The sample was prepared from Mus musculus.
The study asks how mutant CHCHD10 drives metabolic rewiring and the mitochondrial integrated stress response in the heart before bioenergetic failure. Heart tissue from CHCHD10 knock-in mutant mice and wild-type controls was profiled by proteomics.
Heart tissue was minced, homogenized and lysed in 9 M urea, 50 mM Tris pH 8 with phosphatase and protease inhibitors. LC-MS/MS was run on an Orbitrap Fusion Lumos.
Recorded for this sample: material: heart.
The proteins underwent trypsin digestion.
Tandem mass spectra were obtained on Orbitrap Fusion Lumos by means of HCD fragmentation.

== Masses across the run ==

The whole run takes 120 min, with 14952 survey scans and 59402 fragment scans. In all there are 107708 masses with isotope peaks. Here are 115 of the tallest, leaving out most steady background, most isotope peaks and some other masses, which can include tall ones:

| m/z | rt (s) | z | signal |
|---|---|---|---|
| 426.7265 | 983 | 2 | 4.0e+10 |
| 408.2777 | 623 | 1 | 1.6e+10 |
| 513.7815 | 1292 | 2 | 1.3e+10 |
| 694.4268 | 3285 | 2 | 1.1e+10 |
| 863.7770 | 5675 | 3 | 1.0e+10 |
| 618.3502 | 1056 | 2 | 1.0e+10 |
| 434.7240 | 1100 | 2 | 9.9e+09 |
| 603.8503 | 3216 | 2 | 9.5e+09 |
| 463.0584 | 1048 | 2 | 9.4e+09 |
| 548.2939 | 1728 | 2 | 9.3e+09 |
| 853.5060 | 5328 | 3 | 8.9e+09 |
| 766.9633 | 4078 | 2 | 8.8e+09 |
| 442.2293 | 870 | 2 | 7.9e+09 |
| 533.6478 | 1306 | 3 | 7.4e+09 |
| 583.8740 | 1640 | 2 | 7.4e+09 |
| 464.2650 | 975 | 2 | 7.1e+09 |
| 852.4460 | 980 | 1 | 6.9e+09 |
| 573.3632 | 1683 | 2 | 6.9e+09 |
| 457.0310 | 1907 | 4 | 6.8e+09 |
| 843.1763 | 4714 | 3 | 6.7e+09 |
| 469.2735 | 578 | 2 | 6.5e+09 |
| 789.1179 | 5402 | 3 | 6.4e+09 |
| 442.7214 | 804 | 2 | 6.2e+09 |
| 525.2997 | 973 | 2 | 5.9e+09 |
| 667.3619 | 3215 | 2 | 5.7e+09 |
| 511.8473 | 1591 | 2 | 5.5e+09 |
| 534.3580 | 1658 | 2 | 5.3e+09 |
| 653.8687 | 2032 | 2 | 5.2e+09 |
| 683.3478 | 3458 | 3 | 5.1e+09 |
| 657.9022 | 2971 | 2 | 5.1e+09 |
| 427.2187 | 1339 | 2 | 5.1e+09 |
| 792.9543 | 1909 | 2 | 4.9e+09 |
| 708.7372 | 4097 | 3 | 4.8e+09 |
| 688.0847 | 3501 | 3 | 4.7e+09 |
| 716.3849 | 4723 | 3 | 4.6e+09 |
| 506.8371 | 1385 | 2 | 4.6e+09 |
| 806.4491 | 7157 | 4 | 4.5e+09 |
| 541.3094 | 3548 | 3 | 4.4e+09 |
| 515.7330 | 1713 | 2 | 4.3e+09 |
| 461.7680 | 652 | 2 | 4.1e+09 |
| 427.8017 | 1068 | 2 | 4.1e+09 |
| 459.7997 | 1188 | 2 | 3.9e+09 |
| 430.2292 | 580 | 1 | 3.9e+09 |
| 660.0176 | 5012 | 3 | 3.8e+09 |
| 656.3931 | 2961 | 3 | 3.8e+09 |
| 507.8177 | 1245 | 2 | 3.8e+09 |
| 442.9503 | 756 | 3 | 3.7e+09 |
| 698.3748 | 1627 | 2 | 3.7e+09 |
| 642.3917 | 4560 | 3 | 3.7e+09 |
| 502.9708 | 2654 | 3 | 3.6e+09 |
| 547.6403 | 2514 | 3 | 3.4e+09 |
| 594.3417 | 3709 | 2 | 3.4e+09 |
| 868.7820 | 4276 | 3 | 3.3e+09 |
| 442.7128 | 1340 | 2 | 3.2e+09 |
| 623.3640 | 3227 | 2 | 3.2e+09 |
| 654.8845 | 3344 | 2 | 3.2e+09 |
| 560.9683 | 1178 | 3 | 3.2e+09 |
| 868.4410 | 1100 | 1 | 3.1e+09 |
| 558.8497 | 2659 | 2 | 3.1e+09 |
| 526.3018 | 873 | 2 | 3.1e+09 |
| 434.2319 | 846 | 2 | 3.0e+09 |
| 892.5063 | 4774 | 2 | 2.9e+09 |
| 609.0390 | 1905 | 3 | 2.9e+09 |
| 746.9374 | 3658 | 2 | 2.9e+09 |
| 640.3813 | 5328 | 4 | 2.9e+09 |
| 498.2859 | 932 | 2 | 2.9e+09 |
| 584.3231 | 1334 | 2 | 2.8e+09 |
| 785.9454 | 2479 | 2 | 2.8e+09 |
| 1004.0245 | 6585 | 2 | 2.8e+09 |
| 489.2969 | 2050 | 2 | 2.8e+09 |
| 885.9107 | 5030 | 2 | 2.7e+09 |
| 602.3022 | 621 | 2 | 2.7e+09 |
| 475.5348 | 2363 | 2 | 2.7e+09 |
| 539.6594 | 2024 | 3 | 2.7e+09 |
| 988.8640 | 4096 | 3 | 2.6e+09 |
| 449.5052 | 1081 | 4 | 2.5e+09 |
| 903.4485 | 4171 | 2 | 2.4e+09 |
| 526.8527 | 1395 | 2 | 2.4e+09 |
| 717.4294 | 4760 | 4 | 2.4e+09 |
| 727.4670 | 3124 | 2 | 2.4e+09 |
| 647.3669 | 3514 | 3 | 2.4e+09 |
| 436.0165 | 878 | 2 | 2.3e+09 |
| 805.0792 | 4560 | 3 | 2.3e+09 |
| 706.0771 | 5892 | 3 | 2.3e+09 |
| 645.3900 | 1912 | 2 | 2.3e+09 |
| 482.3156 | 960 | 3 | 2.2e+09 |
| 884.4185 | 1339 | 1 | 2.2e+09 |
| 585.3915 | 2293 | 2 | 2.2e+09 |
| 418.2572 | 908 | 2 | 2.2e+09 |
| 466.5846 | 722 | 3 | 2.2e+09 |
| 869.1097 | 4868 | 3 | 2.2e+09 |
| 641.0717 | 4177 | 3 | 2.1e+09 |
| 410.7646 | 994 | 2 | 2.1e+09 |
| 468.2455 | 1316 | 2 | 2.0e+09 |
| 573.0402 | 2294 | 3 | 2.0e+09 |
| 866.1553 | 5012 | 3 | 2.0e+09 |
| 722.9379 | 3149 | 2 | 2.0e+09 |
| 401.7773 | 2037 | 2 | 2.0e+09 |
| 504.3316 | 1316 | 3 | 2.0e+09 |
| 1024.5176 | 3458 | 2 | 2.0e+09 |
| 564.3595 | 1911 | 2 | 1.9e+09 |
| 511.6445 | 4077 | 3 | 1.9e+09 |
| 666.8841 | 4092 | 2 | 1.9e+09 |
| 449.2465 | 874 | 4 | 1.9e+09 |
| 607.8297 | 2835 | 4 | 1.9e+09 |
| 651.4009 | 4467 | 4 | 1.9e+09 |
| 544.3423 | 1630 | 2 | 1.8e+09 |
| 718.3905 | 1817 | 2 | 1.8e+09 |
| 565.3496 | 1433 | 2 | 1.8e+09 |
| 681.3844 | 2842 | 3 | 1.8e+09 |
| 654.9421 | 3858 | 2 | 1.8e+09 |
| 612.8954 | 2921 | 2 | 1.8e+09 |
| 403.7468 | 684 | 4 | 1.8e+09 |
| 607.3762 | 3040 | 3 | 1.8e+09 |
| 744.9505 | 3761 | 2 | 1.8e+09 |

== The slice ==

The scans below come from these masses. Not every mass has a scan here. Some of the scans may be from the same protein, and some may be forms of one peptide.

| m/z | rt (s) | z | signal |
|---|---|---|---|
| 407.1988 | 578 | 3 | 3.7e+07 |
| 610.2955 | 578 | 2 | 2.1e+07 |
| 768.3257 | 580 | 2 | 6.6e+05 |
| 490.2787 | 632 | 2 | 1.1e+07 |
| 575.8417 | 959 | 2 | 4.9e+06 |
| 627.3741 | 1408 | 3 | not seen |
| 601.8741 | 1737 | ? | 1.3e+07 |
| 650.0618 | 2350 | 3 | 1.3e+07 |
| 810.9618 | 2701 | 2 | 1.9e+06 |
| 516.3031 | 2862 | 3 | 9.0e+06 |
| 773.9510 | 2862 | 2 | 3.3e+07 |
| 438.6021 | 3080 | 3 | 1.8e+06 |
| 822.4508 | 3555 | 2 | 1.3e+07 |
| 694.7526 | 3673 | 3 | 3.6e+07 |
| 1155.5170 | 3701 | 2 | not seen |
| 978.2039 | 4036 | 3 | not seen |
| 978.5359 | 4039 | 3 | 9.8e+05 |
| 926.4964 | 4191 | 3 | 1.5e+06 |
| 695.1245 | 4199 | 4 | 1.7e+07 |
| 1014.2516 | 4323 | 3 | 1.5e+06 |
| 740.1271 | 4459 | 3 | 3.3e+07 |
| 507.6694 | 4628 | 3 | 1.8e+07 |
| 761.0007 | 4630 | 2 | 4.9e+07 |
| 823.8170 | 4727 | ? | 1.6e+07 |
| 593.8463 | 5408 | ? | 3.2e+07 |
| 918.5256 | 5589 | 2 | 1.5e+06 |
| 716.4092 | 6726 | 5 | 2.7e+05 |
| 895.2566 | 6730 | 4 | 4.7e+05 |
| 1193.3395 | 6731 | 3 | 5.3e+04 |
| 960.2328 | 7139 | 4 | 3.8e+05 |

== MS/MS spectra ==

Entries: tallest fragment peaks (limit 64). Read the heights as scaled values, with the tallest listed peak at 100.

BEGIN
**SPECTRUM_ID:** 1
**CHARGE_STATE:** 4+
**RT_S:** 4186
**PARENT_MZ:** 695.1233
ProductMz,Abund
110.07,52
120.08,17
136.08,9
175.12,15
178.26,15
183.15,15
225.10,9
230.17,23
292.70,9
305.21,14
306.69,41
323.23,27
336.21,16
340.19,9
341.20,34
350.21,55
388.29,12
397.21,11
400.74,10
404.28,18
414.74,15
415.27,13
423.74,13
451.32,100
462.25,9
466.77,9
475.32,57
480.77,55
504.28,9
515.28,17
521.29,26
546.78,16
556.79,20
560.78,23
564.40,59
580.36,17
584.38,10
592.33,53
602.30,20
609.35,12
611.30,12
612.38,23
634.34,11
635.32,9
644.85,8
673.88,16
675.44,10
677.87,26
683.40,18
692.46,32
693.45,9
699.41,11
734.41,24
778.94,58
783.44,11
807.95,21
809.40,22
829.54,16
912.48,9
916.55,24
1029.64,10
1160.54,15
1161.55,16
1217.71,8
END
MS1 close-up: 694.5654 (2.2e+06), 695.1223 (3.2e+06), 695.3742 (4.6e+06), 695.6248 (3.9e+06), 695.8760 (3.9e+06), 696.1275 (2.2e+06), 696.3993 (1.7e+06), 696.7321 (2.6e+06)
Possible sequences: {"(tmtpro)-VAHSFNC(cam)TPIEGMLSHQLK(tmtpro)": 0.99}
Ion assignments:
y1+ +K(tmtpro): 451.32
y2+ +L: 564.40
y3+ +Q: 692.46
y4++ +H: 415.27
y5+ +S: 916.55
y6+ +L: 1029.64
y8+ +GM: 1217.71
y8++: 609.35
y9++ +E: 673.88
y11++ +PI: 778.94
b1+ +(tmtpro)-V: 404.28
b2+ +A: 475.32
b3+ +H: 612.38
b3++: 306.69
b4+ +S: 699.41
b4++: 350.21
b5++ +F: 423.74
b6++ +N: 480.77
b7++ +C(cam): 560.78
b8++ +T: 611.30
b12++: 809.40
y3-NH3+: 675.44
b4-H2O++: 341.20
b5-H2O++: 414.74
b8-H2O++: 602.30
a3+: 584.38
internal HS: 225.10
internal PIE: 340.19
internal PIEG: 397.21
imm. H: 110.07
imm. F: 120.08
intact tag: 305.21

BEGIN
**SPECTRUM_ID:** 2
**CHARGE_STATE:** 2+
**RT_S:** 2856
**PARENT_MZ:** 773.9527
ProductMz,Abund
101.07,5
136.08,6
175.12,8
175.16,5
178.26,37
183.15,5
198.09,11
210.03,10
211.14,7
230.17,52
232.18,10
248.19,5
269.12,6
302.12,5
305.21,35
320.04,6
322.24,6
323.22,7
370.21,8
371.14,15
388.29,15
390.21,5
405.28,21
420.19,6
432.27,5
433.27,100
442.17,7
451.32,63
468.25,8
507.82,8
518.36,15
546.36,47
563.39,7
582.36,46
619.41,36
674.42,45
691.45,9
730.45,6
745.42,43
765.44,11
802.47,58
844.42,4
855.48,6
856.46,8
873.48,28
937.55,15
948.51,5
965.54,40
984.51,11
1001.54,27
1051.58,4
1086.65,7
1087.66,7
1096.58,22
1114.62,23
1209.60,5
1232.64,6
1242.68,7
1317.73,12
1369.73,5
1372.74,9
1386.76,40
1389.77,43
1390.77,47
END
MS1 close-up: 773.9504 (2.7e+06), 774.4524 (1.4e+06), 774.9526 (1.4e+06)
Possible sequences: {"(tmtpro)-QIQQYMK(tmtpro)": 0.99}
Ion assignments:
y1+ +K(tmtpro): 451.32
y2+ +M: 582.36
y3+ +Y: 745.42
y4+ +Q: 873.48
y5+ +Q: 1001.54
y6+ +I: 1114.62
b1+ +(tmtpro)-Q: 433.27
b2+ +I: 546.36
b3+ +Q: 674.42
b4+ +Q: 802.47
b5+ +Y: 965.54
b6+ +M: 1096.58
y4-H2O+: 855.48
y4-NH3+: 856.46
y5-NH3+: 984.51
b5-NH3+: 948.51
a1+: 405.28
a2+: 518.36
a5+: 937.55
prec-NH3++: 765.44
internal IQQ: 370.21
internal QQY: 420.19
imm. Q: 101.07
imm. Y: 136.08
intact tag: 305.21

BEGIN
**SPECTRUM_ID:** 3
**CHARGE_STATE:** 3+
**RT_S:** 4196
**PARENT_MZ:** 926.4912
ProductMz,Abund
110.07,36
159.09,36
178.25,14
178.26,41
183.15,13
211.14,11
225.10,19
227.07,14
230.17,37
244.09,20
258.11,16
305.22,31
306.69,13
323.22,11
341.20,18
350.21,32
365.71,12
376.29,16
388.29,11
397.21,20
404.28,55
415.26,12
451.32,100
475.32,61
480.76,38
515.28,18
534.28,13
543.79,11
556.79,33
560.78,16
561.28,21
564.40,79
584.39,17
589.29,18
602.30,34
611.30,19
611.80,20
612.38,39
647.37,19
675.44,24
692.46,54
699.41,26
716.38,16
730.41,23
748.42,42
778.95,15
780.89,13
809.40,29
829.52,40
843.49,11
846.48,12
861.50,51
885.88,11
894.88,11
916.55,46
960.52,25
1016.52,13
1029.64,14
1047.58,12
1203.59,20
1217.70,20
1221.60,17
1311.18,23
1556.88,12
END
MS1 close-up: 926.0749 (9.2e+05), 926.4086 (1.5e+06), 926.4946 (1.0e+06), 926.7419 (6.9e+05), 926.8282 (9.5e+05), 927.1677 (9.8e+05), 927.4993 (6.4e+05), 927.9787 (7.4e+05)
The same neutral mass as scan 1, at another charge and at about the same time. Shared peaks include that scan's y1+, y2+, y3+, y4++, y5+, y6+, y8+ and y11++.
Possible sequences: {"(tmtpro)-VAHSFNC(cam)TPIEGMLSHQLK(tmtpro)": 0.90}
Ion assignments:
y1+ +K(tmtpro): 451.32
y2+ +L: 564.40
y3+ +Q: 692.46
y4+ +H: 829.52
y4++: 415.26
y5+ +S: 916.55
y6+ +L: 1029.64
y8+ +GM: 1217.70
y11+ +PIE: 1556.88
y11++: 778.95
b1+ +(tmtpro)-V: 404.28
b2+ +A: 475.32
b3+ +H: 612.38
b3++: 306.69
b4+ +S: 699.41
b4++: 350.21
b5+ +F: 846.48
b6+ +N: 960.52
b6++: 480.76
b7++ +C(cam): 560.78
b8+ +T: 1221.60
b8++: 611.30
b10++ +PI: 716.38
b11++ +E: 780.89
b12++ +G: 809.40
y3-NH3+: 675.44
b4-H2O++: 341.20
b8-H2O+: 1203.59
b8-H2O++: 602.30
a1+: 376.29
a3+: 584.39
internal PI-CO: 183.15
internal PI: 211.14
internal HS: 225.10
internal PIEG: 397.21
imm. H: 110.07
intact tag: 305.22
b7++ 13C: 561.28
b8++ 13C: 611.80

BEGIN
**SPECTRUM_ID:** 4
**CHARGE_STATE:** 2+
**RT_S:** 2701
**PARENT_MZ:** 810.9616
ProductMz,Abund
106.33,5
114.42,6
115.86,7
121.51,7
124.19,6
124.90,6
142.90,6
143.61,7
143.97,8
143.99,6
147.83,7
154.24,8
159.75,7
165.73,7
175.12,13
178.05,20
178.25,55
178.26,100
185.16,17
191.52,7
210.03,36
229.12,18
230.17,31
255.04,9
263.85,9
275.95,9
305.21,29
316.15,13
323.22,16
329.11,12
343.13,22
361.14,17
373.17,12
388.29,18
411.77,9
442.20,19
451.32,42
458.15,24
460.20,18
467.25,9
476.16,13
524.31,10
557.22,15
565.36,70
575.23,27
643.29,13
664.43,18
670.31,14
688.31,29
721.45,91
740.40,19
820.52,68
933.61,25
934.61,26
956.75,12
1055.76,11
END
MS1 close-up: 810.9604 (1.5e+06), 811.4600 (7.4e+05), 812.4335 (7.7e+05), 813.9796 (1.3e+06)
Possible sequences: {"IDSGSEVIVGVNK(tmtpro)": 0.99}
Ion assignments:
y1+ +K(tmtpro): 451.32
y2+ +N: 565.36
y3+ +V: 664.43
y4+ +G: 721.45
y5+ +V: 820.52
y6+ +I: 933.61
b2+ +ID: 229.12
b3+ +S: 316.15
b4+ +G: 373.17
b5+ +S: 460.20
b7+ +EV: 688.31
b5-H2O+: 442.20
b7-H2O+: 670.31
internal SGSE: 361.14
intact tag: 305.21
y6+ 13C: 934.61

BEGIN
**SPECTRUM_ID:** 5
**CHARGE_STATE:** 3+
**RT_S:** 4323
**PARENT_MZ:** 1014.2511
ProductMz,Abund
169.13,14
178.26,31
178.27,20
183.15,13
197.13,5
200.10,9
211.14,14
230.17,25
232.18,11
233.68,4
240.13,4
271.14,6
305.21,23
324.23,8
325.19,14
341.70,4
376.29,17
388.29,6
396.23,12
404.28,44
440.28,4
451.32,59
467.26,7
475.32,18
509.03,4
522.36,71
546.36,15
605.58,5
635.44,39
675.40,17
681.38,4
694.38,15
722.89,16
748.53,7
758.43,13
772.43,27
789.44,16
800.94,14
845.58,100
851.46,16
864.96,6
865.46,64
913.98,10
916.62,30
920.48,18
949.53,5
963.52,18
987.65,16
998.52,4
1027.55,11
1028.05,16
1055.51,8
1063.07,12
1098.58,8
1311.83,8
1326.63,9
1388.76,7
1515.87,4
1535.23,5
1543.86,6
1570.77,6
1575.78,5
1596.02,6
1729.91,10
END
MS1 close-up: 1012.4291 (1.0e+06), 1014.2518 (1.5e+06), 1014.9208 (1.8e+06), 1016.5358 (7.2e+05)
Possible sequences: unidentified

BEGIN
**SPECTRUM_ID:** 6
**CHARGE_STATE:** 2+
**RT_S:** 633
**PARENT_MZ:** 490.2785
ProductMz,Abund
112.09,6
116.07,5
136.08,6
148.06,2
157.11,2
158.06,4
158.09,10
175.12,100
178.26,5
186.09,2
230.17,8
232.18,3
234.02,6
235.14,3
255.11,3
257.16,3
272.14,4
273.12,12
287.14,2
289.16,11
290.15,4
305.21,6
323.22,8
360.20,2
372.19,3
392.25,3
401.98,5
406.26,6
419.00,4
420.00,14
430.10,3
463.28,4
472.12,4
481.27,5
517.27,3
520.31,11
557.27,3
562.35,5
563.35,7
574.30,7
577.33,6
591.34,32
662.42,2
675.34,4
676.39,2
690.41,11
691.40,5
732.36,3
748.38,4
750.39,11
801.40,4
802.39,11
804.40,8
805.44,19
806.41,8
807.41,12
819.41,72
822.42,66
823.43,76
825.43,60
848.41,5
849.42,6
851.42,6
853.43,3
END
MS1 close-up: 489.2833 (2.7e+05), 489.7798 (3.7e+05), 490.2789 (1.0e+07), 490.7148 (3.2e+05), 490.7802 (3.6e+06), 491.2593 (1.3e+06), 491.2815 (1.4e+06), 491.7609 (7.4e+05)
Possible sequences: {"(tmtpro)-TGGAVDR": 0.99}
Ion assignments:
y1+ +R: 175.12
y2+ +D: 290.15
y5+ +GAV: 517.27
y6+ +G: 574.30
b1+ +(tmtpro)-T: 406.26
b2+ +G: 463.28
b3+ +G: 520.31
b4+ +A: 591.34
b5+ +V: 690.41
b6+ +D: 805.44
y1-H2O+: 157.11
y1-NH3+: 158.09
y2-H2O+: 272.14
y2-NH3+: 273.12
y3-NH3+: 372.19
y6-NH3+: 557.27
a4+: 563.35
a5+: 662.42
prec-H2O++: 481.27
internal GGA: 186.09
imm. R-NH3: 112.09
intact tag: 305.21

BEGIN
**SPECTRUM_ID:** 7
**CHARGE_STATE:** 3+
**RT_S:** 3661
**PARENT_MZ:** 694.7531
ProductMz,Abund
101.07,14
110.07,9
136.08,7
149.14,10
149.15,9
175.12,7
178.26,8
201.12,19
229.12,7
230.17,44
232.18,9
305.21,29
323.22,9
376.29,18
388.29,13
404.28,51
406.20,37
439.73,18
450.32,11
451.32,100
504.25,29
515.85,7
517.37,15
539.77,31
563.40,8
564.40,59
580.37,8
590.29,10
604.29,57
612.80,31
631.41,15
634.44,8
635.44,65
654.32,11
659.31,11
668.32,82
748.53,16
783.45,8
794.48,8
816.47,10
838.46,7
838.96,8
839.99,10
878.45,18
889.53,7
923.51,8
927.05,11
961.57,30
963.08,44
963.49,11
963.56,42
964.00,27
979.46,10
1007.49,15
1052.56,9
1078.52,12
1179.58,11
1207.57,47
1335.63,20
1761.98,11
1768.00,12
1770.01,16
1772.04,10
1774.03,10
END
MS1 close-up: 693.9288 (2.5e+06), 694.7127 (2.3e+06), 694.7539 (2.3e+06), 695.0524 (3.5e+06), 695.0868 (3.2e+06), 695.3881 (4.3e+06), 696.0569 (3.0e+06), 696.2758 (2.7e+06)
Possible sequences: {"(tmtpro)-VINYEEFK(tmtpro)K(tmtpro)": 0.99}
Ion assignments:
y1+ +K(tmtpro): 451.32
y3++ +FK(tmtpro): 515.85
y4++ +E: 580.37
y7++ +NYE: 783.45
y8++ +I: 839.99
b1+ +(tmtpro)-V: 404.28
b2+ +I: 517.37
b3+ +N: 631.41
b4+ +Y: 794.48
b5+ +E: 923.51
b6+ +E: 1052.56
b8++ +FK(tmtpro): 816.47
a1+: 376.29
internal EEFK(tmtpro): 838.46
imm. Y: 136.08
intact tag: 305.21

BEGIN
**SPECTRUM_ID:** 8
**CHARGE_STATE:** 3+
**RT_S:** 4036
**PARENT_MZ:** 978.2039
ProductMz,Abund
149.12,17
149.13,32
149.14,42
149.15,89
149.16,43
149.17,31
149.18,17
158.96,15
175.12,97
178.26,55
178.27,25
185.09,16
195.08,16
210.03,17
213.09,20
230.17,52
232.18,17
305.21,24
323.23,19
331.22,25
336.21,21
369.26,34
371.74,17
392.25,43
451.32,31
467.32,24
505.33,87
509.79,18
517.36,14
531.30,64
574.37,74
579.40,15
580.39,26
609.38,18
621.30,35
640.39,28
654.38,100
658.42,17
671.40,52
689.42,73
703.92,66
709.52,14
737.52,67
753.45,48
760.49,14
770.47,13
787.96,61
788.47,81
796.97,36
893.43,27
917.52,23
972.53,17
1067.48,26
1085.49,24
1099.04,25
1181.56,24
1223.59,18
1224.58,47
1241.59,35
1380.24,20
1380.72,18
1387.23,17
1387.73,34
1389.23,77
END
Possible sequences: {"(tmtpro)-K(tmtpro)PVVDC(cam)VVSVPSFYTDAERR": 0.99}
Ion assignments:
y1+ +R: 175.12
y2+ +R: 331.22
y4+ +AE: 531.30
y10+: 1241.59
y10++: 621.30
y15++: 893.43
b1+ +(tmtpro)-K(tmtpro): 737.52
b1++: 369.26
b3++ +PV: 467.32
b5++ +VD: 574.37
b6++ +C(cam): 654.38
b7++ +V: 703.92
b8++ +V: 753.45
b9++ +S: 796.97
y10-H2O+: 1223.59
b9-H2O++: 787.96
a1+: 709.52
prec-NH3+++: 972.53
intact tag: 305.21

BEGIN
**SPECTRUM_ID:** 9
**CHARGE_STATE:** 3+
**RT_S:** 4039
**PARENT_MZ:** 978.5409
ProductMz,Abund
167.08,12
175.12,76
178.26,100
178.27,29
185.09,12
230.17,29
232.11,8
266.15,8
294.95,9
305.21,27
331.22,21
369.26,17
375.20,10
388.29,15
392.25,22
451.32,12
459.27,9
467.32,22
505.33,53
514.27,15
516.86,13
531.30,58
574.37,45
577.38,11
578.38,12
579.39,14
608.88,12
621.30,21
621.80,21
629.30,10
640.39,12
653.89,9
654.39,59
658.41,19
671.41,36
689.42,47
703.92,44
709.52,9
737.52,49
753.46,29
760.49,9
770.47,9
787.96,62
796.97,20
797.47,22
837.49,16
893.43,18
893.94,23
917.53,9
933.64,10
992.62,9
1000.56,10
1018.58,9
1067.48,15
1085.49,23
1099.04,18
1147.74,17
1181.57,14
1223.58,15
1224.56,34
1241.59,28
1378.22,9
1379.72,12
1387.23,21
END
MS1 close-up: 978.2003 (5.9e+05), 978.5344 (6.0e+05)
Possible sequences: {"(tmtpro)-K(tmtpro)PVVDC(cam)VVSVPSFYTDAERR isolated at M+1": 0.99}
Ion assignments:
y1+ +R: 175.12
y2+ +R: 331.22
y4+ +AE: 531.30
y4++: 266.15
y10+: 1241.59
y10++: 621.30
y15++: 893.43
b1+ +(tmtpro)-K(tmtpro): 737.52
b1++: 369.26
b3+ +PV: 933.64
b3++: 467.32
b4++ +V: 516.86
b5+ +D: 1147.74
b5++: 574.37
b6++ +C(cam): 654.39
b7++ +V: 703.92
b8++ +V: 753.46
b9++ +S: 796.97
y4-NH3+: 514.27
y5-NH3+: 629.30
y10-H2O+: 1223.58
y10-NH3+: 1224.56
b9-H2O++: 787.96
b10-H2O++: 837.49
a1+: 709.52
internal PS-H2O: 167.08
internal PS: 185.09
intact tag: 305.21
y10++ 13C: 621.80
b9++ 13C: 797.47
y15++ 13C: 893.94

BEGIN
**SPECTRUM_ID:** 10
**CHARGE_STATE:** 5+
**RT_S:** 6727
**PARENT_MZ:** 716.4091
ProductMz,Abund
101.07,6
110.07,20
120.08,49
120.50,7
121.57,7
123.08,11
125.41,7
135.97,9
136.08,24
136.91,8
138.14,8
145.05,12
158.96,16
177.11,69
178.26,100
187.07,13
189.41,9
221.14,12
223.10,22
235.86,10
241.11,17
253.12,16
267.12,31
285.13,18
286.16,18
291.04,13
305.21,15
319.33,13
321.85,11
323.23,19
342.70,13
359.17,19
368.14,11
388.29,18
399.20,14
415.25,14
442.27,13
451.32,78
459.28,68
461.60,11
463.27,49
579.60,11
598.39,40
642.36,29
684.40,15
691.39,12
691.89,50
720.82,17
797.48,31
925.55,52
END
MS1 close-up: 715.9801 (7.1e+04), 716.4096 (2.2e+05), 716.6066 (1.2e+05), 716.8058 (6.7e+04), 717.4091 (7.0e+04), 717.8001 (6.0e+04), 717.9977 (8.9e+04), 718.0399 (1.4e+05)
Possible sequences: {"(tmtpro)-HELLQPFNVLYEK(tmtpro)EGEFVAQFK(tmtpro)": 0.90}
Ion assignments:
y1+ +K(tmtpro): 451.32
y2+ +F: 598.39
b1+ +(tmtpro)-H: 442.27
b2++ +E: 286.16
b3+ +L: 684.40
b3++: 342.70
b4+ +L: 797.48
b5+ +Q: 925.55
b5++: 463.27
b8++ +PFN: 642.36
b9++ +V: 691.89
internal EG: 187.07
internal PFN: 359.17
internal EK(tmtpro)E: 691.39
imm. Q: 101.07
imm. H: 110.07
imm. F: 120.08
imm. Y: 136.08
intact tag: 305.21

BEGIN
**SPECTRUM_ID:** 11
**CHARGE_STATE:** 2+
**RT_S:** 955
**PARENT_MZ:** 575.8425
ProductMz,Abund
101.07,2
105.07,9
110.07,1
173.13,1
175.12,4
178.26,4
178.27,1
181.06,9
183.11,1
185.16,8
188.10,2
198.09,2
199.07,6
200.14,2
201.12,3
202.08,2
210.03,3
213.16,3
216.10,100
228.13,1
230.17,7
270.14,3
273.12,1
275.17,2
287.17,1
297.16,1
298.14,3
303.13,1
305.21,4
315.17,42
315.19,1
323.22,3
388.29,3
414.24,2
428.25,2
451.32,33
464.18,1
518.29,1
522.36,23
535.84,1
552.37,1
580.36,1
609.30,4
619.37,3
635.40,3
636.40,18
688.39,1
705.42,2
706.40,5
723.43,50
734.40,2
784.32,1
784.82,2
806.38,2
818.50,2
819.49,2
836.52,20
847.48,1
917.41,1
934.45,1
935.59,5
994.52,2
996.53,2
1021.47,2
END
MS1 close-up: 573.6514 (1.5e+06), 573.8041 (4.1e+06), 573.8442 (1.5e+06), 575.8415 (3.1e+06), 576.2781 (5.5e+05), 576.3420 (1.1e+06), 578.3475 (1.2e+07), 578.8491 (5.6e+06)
Possible sequences: {"SQVISNAK(tmtpro)": 0.99}
Ion assignments:
y1+ +K(tmtpro): 451.32
y2+ +A: 522.36
y3+ +N: 636.40
y4+ +S: 723.43
y5+ +I: 836.52
y6+ +V: 935.59
b2+ +SQ: 216.10
b3+ +V: 315.17
b4+ +I: 428.25
y3-NH3+: 619.37
y4-H2O+: 705.42
y4-NH3+: 706.40
y5-H2O+: 818.50
y5-NH3+: 819.49
b2-H2O+: 198.09
b2-NH3+: 199.07
b3-H2O+: 297.16
b3-NH3+: 298.14
a2+: 188.10
a3+: 287.17
internal IS-CO: 173.13
internal IS-H2O: 183.11
internal VI-CO: 185.16
internal QV-CO: 200.14
internal IS: 201.12
internal SN: 202.08
internal VI: 213.16
internal QV: 228.13
internal SNA: 273.12
imm. Q: 101.07
intact tag: 305.21

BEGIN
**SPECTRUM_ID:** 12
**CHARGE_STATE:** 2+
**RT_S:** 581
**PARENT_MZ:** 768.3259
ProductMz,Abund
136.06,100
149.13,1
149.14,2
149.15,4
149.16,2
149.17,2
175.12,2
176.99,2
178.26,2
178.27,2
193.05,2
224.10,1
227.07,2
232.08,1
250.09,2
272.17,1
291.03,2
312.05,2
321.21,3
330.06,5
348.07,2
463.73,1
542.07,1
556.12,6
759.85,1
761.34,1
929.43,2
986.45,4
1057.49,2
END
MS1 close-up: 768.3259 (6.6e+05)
Possible sequences: none found

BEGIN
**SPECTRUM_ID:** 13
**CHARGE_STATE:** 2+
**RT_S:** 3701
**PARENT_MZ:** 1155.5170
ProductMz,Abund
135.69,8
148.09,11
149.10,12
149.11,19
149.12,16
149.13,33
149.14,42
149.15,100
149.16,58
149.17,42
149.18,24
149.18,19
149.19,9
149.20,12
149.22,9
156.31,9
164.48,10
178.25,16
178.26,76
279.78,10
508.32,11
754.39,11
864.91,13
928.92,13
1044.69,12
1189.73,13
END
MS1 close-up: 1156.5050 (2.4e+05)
Possible sequences: none found

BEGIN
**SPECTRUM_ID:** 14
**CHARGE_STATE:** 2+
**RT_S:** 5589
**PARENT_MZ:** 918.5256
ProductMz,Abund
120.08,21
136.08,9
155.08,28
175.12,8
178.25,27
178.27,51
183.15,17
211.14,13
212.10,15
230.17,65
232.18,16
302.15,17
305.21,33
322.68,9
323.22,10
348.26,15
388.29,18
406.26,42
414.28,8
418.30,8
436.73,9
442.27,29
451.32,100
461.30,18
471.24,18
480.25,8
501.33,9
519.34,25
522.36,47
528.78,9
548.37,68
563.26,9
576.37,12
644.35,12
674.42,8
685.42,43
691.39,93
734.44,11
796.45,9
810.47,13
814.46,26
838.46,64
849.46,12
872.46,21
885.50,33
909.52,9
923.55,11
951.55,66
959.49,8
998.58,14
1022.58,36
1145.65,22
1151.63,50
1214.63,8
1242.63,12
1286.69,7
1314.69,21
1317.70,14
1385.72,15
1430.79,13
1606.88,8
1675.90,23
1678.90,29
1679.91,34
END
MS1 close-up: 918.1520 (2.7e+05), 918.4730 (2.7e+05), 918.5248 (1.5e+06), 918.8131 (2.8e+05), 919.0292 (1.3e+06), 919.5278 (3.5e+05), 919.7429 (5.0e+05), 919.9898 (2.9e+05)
Possible sequences: {"(tmtpro)-TLGDFLAEYAK(tmtpro)": 0.99}
Ion assignments:
y1+ +K(tmtpro): 451.32
y2+ +A: 522.36
y3+ +Y: 685.42
y4+ +E: 814.46
y5+ +A: 885.50
y6+ +L: 998.58
y7+ +F: 1145.65
y9+ +GD: 1317.70
y10+ +L: 1430.79
b1+ +(tmtpro)-T: 406.26
b2+ +L: 519.34
b3+ +G: 576.37
b4+ +D: 691.39
b5+ +F: 838.46
b6+ +L: 951.55
b7+ +A: 1022.58
b8+ +E: 1151.63
b9+ +Y: 1314.69
b10+ +A: 1385.72
y4-H2O+: 796.45
b2-H2O+: 501.33
a3+: 548.37
a5+: 810.47
a6+: 923.55
a9+: 1286.69
prec-H2O++: 909.52
imm. F: 120.08
imm. Y: 136.08
intact tag: 305.21

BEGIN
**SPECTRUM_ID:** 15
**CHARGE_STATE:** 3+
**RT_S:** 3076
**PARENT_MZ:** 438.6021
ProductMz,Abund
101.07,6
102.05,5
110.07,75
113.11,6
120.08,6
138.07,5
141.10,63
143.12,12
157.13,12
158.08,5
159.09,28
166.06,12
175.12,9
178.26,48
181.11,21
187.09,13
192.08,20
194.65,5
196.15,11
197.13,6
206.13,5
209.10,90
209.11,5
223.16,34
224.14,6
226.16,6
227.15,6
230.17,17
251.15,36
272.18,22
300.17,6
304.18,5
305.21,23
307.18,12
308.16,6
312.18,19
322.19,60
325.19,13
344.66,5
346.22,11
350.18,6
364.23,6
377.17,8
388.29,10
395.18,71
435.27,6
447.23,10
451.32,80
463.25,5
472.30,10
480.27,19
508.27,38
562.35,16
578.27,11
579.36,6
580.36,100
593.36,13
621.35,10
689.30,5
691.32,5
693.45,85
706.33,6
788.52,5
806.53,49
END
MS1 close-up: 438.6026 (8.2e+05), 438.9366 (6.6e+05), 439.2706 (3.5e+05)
Possible sequences: {"LWAHLIEK(tmtpro)": 0.99}
Ion assignments:
y1+ +K(tmtpro): 451.32
y1++: 226.16
y2+ +E: 580.36
y3+ +I: 693.45
y4+ +L: 806.53
y5++ +H: 472.30
b2+ +LW: 300.17
b4+ +AH: 508.27
b5+ +L: 621.35
y2-H2O+: 562.35
y4-H2O+: 788.52
a2+: 272.18
a4+: 480.27
a5+: 593.36
internal AHL: 322.19
internal HLI: 364.23
internal WAH: 395.18
internal AHLI: 435.27
imm. E: 102.05
imm. H: 110.07
imm. W: 159.09
intact tag: 305.21

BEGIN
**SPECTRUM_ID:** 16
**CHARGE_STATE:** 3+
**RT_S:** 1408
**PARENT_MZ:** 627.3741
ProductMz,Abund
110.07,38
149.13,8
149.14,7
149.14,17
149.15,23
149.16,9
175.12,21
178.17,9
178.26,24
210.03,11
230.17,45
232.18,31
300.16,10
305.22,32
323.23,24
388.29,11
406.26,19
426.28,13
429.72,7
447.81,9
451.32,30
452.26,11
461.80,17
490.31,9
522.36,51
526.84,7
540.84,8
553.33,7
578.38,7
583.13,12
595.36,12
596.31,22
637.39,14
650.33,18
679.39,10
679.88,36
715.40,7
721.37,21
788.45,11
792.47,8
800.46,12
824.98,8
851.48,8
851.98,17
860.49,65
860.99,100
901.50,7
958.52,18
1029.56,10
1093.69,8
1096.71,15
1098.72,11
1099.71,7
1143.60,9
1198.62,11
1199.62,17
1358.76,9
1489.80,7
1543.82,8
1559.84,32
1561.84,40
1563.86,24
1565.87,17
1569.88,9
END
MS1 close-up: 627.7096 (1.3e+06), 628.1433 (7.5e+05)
Possible sequences: {"(tmtpro)-K(tmtpro)NAGTYDAK(tmtpro)": 0.99}
Ion assignments:
y1+ +K(tmtpro): 451.32
y2+ +A: 522.36
y3+ +D: 637.39
y4+ +Y: 800.46
y5+ +T: 901.50
y6+ +G: 958.52
y7+ +A: 1029.56
y8+ +N: 1143.60
b2++ +(tmtpro)-K(tmtpro)N: 426.28
b3++ +A: 461.80
b4++ +G: 490.31
b5++ +T: 540.84
b7+ +YD: 1358.76
b7++: 679.88
b8++ +A: 715.40
intact tag: 305.22

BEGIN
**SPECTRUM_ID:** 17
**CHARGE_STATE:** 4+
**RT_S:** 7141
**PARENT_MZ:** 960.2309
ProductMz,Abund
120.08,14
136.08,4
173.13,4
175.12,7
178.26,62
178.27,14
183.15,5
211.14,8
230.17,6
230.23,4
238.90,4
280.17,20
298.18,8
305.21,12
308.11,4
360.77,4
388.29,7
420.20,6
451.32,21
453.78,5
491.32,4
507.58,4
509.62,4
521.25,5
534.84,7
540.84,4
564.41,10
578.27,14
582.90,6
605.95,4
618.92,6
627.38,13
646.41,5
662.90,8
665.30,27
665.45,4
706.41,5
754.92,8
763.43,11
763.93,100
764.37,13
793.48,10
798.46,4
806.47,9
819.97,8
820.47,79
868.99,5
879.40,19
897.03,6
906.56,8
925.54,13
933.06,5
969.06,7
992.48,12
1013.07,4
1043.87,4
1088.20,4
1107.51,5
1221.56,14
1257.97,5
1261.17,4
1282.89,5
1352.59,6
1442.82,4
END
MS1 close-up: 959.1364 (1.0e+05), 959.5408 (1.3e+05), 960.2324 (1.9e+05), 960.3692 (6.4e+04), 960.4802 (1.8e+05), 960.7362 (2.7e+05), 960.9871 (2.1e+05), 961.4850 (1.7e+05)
Possible sequences: {"(tmtpro)-K(tmtpro)LMSANASDLPLSIEC(cam)FMNDIDVSGTMNR": 0.99}
Ion assignments:
y1+ +R: 175.12
y3+ +MN: 420.20
y4+ +T: 521.25
y5+ +G: 578.27
y6+ +S: 665.30
y7+ +V: 764.37
y8+ +D: 879.40
y9+ +I: 992.48
y10+ +D: 1107.51
y11+ +N: 1221.56
y12+ +M: 1352.59
b3++ +(tmtpro)-K(tmtpro)LM: 491.32
b4++ +S: 534.84
b6++ +AN: 627.38
b7++ +A: 662.90
b8++ +S: 706.41
b9++ +D: 763.93
b10++ +L: 820.47
b11++ +P: 868.99
b12++ +L: 925.54
b13++ +S: 969.06
b9-H2O++: 754.92
internal LP-CO: 183.15
internal LP: 211.14
internal PLS-H2O: 280.17
internal PLS: 298.18
internal C(cam)F: 308.11
imm. F: 120.08
intact tag: 305.21

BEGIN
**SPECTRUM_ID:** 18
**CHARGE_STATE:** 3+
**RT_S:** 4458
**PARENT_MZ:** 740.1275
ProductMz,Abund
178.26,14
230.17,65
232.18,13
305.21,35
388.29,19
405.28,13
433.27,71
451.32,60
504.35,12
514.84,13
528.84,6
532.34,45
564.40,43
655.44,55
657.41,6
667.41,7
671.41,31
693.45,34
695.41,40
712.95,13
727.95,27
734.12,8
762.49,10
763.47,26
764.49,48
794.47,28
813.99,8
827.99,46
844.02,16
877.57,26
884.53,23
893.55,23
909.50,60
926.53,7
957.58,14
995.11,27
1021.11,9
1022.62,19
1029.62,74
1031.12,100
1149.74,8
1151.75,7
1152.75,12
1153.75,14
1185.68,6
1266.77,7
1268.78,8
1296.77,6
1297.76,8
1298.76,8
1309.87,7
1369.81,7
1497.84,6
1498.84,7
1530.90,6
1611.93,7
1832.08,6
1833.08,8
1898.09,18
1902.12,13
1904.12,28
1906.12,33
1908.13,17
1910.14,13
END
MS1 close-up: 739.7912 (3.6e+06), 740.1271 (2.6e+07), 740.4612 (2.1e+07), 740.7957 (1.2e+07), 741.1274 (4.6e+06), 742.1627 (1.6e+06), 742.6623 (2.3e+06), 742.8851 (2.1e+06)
Possible sequences: {"(tmtpro)-QVYVDK(tmtpro)LAELK(tmtpro)": 0.99}
Ion assignments:
y1+ +K(tmtpro): 451.32
y2+ +L: 564.40
y3+ +E: 693.45
y4+ +A: 764.49
y5+ +L: 877.57
y6+ +K(tmtpro): 1309.87
y6++: 655.44
y7++ +D: 712.95
y8++ +V: 762.49
y9++ +Y: 844.02
y10++ +V: 893.55
b1+ +(tmtpro)-Q: 433.27
b2+ +V: 532.34
b3+ +Y: 695.41
b4+ +V: 794.47
b5+ +D: 909.50
b6++ +K(tmtpro): 671.41
b7++ +L: 727.95
b8++ +A: 763.47
b9++ +E: 827.99
b10++ +L: 884.53
a1+: 405.28
a2+: 504.35
a3+: 667.41
prec-H2O+++: 734.12
intact tag: 305.21

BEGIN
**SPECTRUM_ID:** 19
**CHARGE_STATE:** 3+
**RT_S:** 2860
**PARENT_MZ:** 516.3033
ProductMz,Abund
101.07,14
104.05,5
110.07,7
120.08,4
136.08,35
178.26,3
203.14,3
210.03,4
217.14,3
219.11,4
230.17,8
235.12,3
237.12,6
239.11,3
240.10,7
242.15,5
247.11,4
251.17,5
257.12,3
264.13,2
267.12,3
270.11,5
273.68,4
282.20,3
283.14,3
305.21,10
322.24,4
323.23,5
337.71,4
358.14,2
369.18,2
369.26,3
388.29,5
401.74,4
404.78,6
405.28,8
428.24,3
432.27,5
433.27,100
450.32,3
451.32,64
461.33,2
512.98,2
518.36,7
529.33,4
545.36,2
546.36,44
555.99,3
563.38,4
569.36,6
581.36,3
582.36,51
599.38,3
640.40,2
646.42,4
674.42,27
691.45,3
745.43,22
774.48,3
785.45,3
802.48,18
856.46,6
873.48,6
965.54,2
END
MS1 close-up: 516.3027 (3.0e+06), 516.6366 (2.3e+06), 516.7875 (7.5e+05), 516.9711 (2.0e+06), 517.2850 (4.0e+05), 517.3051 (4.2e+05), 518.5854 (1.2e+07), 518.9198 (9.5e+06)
The same neutral mass as scan 2, in a different charge state and at about the same time. The peaks in common include scan 2's b2+, b3+, b4+, b5+, y1+, y2+, y3+ and y4+.
Possible sequences: {"(tmtpro)-QIQQYMK(tmtpro)": 0.99}
Ion assignments:
y1+ +K(tmtpro): 451.32
y2+ +M: 582.36
y3+ +Y: 745.43
y4+ +Q: 873.48
b1+ +(tmtpro)-Q: 433.27
b2+ +I: 546.36
b3+ +Q: 674.42
b4+ +Q: 802.48
b5+ +Y: 965.54
y4-NH3+: 856.46
b2-NH3+: 529.33
b4-NH3+: 785.45
a1+: 405.28
a2+: 518.36
a3+: 646.42
a4+: 774.48
internal IQ: 242.15
internal QQ: 257.12
imm. Q: 101.07
imm. M: 104.05
imm. Y: 136.08
intact tag: 305.21

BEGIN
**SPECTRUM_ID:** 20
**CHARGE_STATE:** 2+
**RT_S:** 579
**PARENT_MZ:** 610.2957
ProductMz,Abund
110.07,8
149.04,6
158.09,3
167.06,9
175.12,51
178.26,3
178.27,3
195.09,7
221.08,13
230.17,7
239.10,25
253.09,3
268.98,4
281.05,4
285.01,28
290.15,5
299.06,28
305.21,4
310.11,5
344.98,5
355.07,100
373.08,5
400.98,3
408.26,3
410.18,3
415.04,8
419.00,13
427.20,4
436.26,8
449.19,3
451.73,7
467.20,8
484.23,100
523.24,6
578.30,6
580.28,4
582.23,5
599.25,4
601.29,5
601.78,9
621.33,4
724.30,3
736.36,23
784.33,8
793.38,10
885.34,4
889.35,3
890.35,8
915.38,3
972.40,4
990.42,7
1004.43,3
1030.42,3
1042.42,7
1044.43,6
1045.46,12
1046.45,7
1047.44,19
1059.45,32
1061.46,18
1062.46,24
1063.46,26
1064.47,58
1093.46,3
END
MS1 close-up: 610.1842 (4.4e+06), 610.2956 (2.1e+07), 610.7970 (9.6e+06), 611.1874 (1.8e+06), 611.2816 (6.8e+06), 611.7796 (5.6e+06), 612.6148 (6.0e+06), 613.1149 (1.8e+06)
Possible sequences: {"(tmtpro)-MGQDGHDR": 0.99}
Ion assignments:
y1+ +R: 175.12
y2+ +D: 290.15
y3+ +H: 427.20
y4+ +G: 484.23
y5+ +D: 599.25
y7+ +GQ: 784.33
b1+ +(tmtpro)-M: 436.26
b3+ +GQ: 621.33
b4+ +D: 736.36
b5+ +G: 793.38
b7+ +HD: 1045.46
b7++: 523.24
y1-NH3+: 158.09
y3-NH3+: 410.18
y4-NH3+: 467.20
y5-NH3+: 582.23
a1+: 408.26
prec-H2O++: 601.29
prec-NH3++: 601.78
internal DGH: 310.11
imm. H: 110.07
intact tag: 305.21

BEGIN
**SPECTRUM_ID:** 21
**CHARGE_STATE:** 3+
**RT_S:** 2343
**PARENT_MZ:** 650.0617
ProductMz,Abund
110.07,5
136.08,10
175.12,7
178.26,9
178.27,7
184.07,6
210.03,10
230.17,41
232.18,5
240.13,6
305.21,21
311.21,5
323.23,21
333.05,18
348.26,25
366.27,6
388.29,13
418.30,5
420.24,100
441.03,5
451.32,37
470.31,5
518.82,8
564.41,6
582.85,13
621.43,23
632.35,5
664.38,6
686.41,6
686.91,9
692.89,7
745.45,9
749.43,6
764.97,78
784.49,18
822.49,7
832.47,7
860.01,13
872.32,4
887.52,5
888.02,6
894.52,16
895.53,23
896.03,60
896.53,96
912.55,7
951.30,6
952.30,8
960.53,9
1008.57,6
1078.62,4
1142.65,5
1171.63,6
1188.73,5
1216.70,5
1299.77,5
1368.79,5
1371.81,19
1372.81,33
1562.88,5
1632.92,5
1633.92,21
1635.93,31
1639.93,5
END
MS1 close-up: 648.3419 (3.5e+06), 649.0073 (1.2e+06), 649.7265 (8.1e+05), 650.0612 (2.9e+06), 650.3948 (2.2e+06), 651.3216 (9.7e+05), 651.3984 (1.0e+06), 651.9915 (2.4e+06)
Possible sequences: {"(tmtpro)-DPSK(tmtpro)QYGLK(tmtpro)": 0.99}
Ion assignments:
y1+ +K(tmtpro): 451.32
y2+ +L: 564.41
y3+ +G: 621.43
y4+ +Y: 784.49
y5+ +Q: 912.55
y8++ +PSK(tmtpro): 764.97
b1+ +(tmtpro)-D: 420.24
b4++ +PSK(tmtpro): 518.82
b5++ +Q: 582.85
b6++ +Y: 664.38
b7++ +G: 692.89
b8++ +L: 749.43
y5-NH3+: 895.53
internal PSK(tmtpro)Q: 745.45
imm. Y: 136.08
intact tag: 305.21

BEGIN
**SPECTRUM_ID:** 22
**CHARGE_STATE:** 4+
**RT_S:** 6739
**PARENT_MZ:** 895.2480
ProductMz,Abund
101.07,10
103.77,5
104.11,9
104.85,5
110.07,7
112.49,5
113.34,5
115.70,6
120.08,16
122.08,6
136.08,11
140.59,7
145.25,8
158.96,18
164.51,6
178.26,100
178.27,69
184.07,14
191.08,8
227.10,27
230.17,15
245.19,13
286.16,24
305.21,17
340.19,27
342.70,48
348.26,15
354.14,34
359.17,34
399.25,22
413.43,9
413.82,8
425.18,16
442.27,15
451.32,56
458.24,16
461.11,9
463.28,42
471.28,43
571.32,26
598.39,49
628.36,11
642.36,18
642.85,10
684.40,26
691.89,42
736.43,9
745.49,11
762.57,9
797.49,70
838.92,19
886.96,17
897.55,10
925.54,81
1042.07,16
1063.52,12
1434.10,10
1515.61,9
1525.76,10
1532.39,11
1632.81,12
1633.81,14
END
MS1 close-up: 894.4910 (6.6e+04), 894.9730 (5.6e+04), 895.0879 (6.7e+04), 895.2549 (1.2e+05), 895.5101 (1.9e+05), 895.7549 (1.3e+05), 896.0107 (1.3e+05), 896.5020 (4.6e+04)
The same neutral mass as scan 10, in a different charge state and at about the same time. Recurring here: scan 10's b3++, b4+, b5+, b5++, b8++, b9++, y1+ and y2+.
Possible sequences: {"(tmtpro)-HELLQPFNVLYEK(tmtpro)EGEFVAQFK(tmtpro)": 0.90}
Ion assignments:
y1+ +K(tmtpro): 451.32
y2+ +F: 598.39
y12++: 1042.07
b1+ +(tmtpro)-H: 442.27
b2+ +E: 571.32
b2++: 286.16
b3+ +L: 684.40
b3++: 342.70
b4+ +L: 797.49
b4++: 399.25
b5+ +Q: 925.54
b5++: 463.28
b8++ +PFN: 642.36
b9++ +V: 691.89
a5+: 897.55
internal PFN: 359.17
internal PFNV: 458.24
imm. Q: 101.07
imm. H: 110.07
imm. F: 120.08
imm. Y: 136.08
intact tag: 305.21

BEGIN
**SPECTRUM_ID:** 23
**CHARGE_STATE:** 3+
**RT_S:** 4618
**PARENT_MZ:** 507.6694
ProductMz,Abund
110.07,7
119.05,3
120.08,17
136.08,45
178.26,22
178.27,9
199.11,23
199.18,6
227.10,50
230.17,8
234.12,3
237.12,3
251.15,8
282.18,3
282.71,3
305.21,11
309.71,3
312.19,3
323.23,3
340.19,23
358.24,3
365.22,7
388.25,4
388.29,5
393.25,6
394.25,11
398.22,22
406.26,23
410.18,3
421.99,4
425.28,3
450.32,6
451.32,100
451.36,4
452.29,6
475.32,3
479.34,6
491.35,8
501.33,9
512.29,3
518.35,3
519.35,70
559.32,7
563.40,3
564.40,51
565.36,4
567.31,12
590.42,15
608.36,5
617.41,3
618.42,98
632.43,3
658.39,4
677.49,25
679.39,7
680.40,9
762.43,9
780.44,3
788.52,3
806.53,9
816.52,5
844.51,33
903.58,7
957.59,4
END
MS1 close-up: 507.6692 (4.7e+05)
Possible sequences: {"(tmtpro)-TLVPELIK(tmtpro)": 0.99}
Ion assignments:
y1+ +K(tmtpro): 451.32
y2+ +I: 564.40
y2++: 282.71
y3+ +L: 677.49
y4+ +E: 806.53
y5+ +P: 903.58
y5++: 452.29
b1+ +(tmtpro)-T: 406.26
b2+ +L: 519.35
b3+ +V: 618.42
b5+ +PE: 844.51
b6+ +L: 957.59
y4-H2O+: 788.52
b2-H2O+: 501.33
a2+: 491.35
a3+: 590.42
a5+: 816.52
internal PE-CO: 199.11
internal PE: 227.10
internal PEL: 340.19
intact tag: 305.21

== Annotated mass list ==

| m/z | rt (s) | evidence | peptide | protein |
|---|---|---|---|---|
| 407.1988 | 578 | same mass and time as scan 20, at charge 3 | (tmtpro)-MGQDGHDR | Mmut |
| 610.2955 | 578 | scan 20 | (tmtpro)-MGQDGHDR | Mmut |
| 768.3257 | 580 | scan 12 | unlabelled | - |
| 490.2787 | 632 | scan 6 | (tmtpro)-TGGAVDR | Tppp3 |
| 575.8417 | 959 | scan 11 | SQVISNAK(tmtpro) | Hspa4 |
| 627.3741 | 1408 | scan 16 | (tmtpro)-K(tmtpro)NAGTYDAK(tmtpro) | Tppp3 |
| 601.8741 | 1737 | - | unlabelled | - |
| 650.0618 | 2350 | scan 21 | (tmtpro)-DPSK(tmtpro)QYGLK(tmtpro) | Pa2g4 |
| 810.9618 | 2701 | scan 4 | IDSGSEVIVGVNK(tmtpro) | Mmut |
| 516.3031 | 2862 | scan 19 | (tmtpro)-QIQQYMK(tmtpro) | Hspa4 |
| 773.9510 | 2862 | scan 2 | (tmtpro)-QIQQYMK(tmtpro) | Hspa4 |
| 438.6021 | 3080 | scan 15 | LWAHLIEK(tmtpro) | Mmut |
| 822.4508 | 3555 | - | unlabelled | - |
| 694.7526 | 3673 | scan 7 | (tmtpro)-VINYEEFK(tmtpro)K(tmtpro) | Tppp3 |
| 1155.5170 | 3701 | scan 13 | unlabelled | - |
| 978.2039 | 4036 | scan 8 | (tmtpro)-K(tmtpro)PVVDC(cam)VVSVPSFYTDAERR | Hspa4 |
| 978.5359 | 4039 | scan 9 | (tmtpro)-K(tmtpro)PVVDC(cam)VVSVPSFYTDAERR isolated at M+1 | Hspa4 |
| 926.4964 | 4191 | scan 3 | (tmtpro)-VAHSFNC(cam)TPIEGMLSHQLK(tmtpro) | Pa2g4 |
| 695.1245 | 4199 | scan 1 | (tmtpro)-VAHSFNC(cam)TPIEGMLSHQLK(tmtpro) | Pa2g4 |
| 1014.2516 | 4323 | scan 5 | unlabelled | - |
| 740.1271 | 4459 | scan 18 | (tmtpro)-QVYVDK(tmtpro)LAELK(tmtpro) | Hspa4 |
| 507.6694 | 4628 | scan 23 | (tmtpro)-TLVPELIK(tmtpro) | Mmut |
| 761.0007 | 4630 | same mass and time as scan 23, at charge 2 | (tmtpro)-TLVPELIK(tmtpro) | Mmut |
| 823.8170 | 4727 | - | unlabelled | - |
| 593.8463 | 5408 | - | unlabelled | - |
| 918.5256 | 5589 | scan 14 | (tmtpro)-TLGDFLAEYAK(tmtpro) | Parp1 |
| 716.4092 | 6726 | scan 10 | (tmtpro)-HELLQPFNVLYEK(tmtpro)EGEFVAQFK(tmtpro) | Pa2g4 |
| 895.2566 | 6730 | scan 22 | (tmtpro)-HELLQPFNVLYEK(tmtpro)EGEFVAQFK(tmtpro) | Pa2g4 |
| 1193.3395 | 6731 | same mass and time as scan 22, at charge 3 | (tmtpro)-HELLQPFNVLYEK(tmtpro)EGEFVAQFK(tmtpro) | Pa2g4 |
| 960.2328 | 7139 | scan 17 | (tmtpro)-K(tmtpro)LMSANASDLPLSIEC(cam)FMNDIDVSGTMNR | Hspa4 |

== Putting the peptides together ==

- Scans 1, 3, 10, 21 and 22: 3 peptides of Proliferation-associated protein 2G4 (Pa2g4, P50580). These scans cover residues 173-191, 250-258 and 299-320 of its 394 residues.
- Scans 2, 8, 9, 11, 17, 18 and 19: 5 peptides of Heat shock 70 kDa protein 4 (Hspa4, Q61316). These scans cover residues 54-61, 135-154, 275-303, 670-680 and 706-712 of its 841 residues.
- Scans 4, 15, 20 and 23: 4 peptides of Methylmalonyl-CoA mutase, mitochondrial (Mmut, P16332). These scans cover residues 326-333, 477-489, 620-627 and 678-685 of its 748 residues.
- Scans 6, 7 and 16: 3 peptides of Tubulin polymerization-promoting protein family member 3 (Tppp3, Q9CRB6). These scans cover residues 69-77, 118-124 and 165-173 of its 176 residues.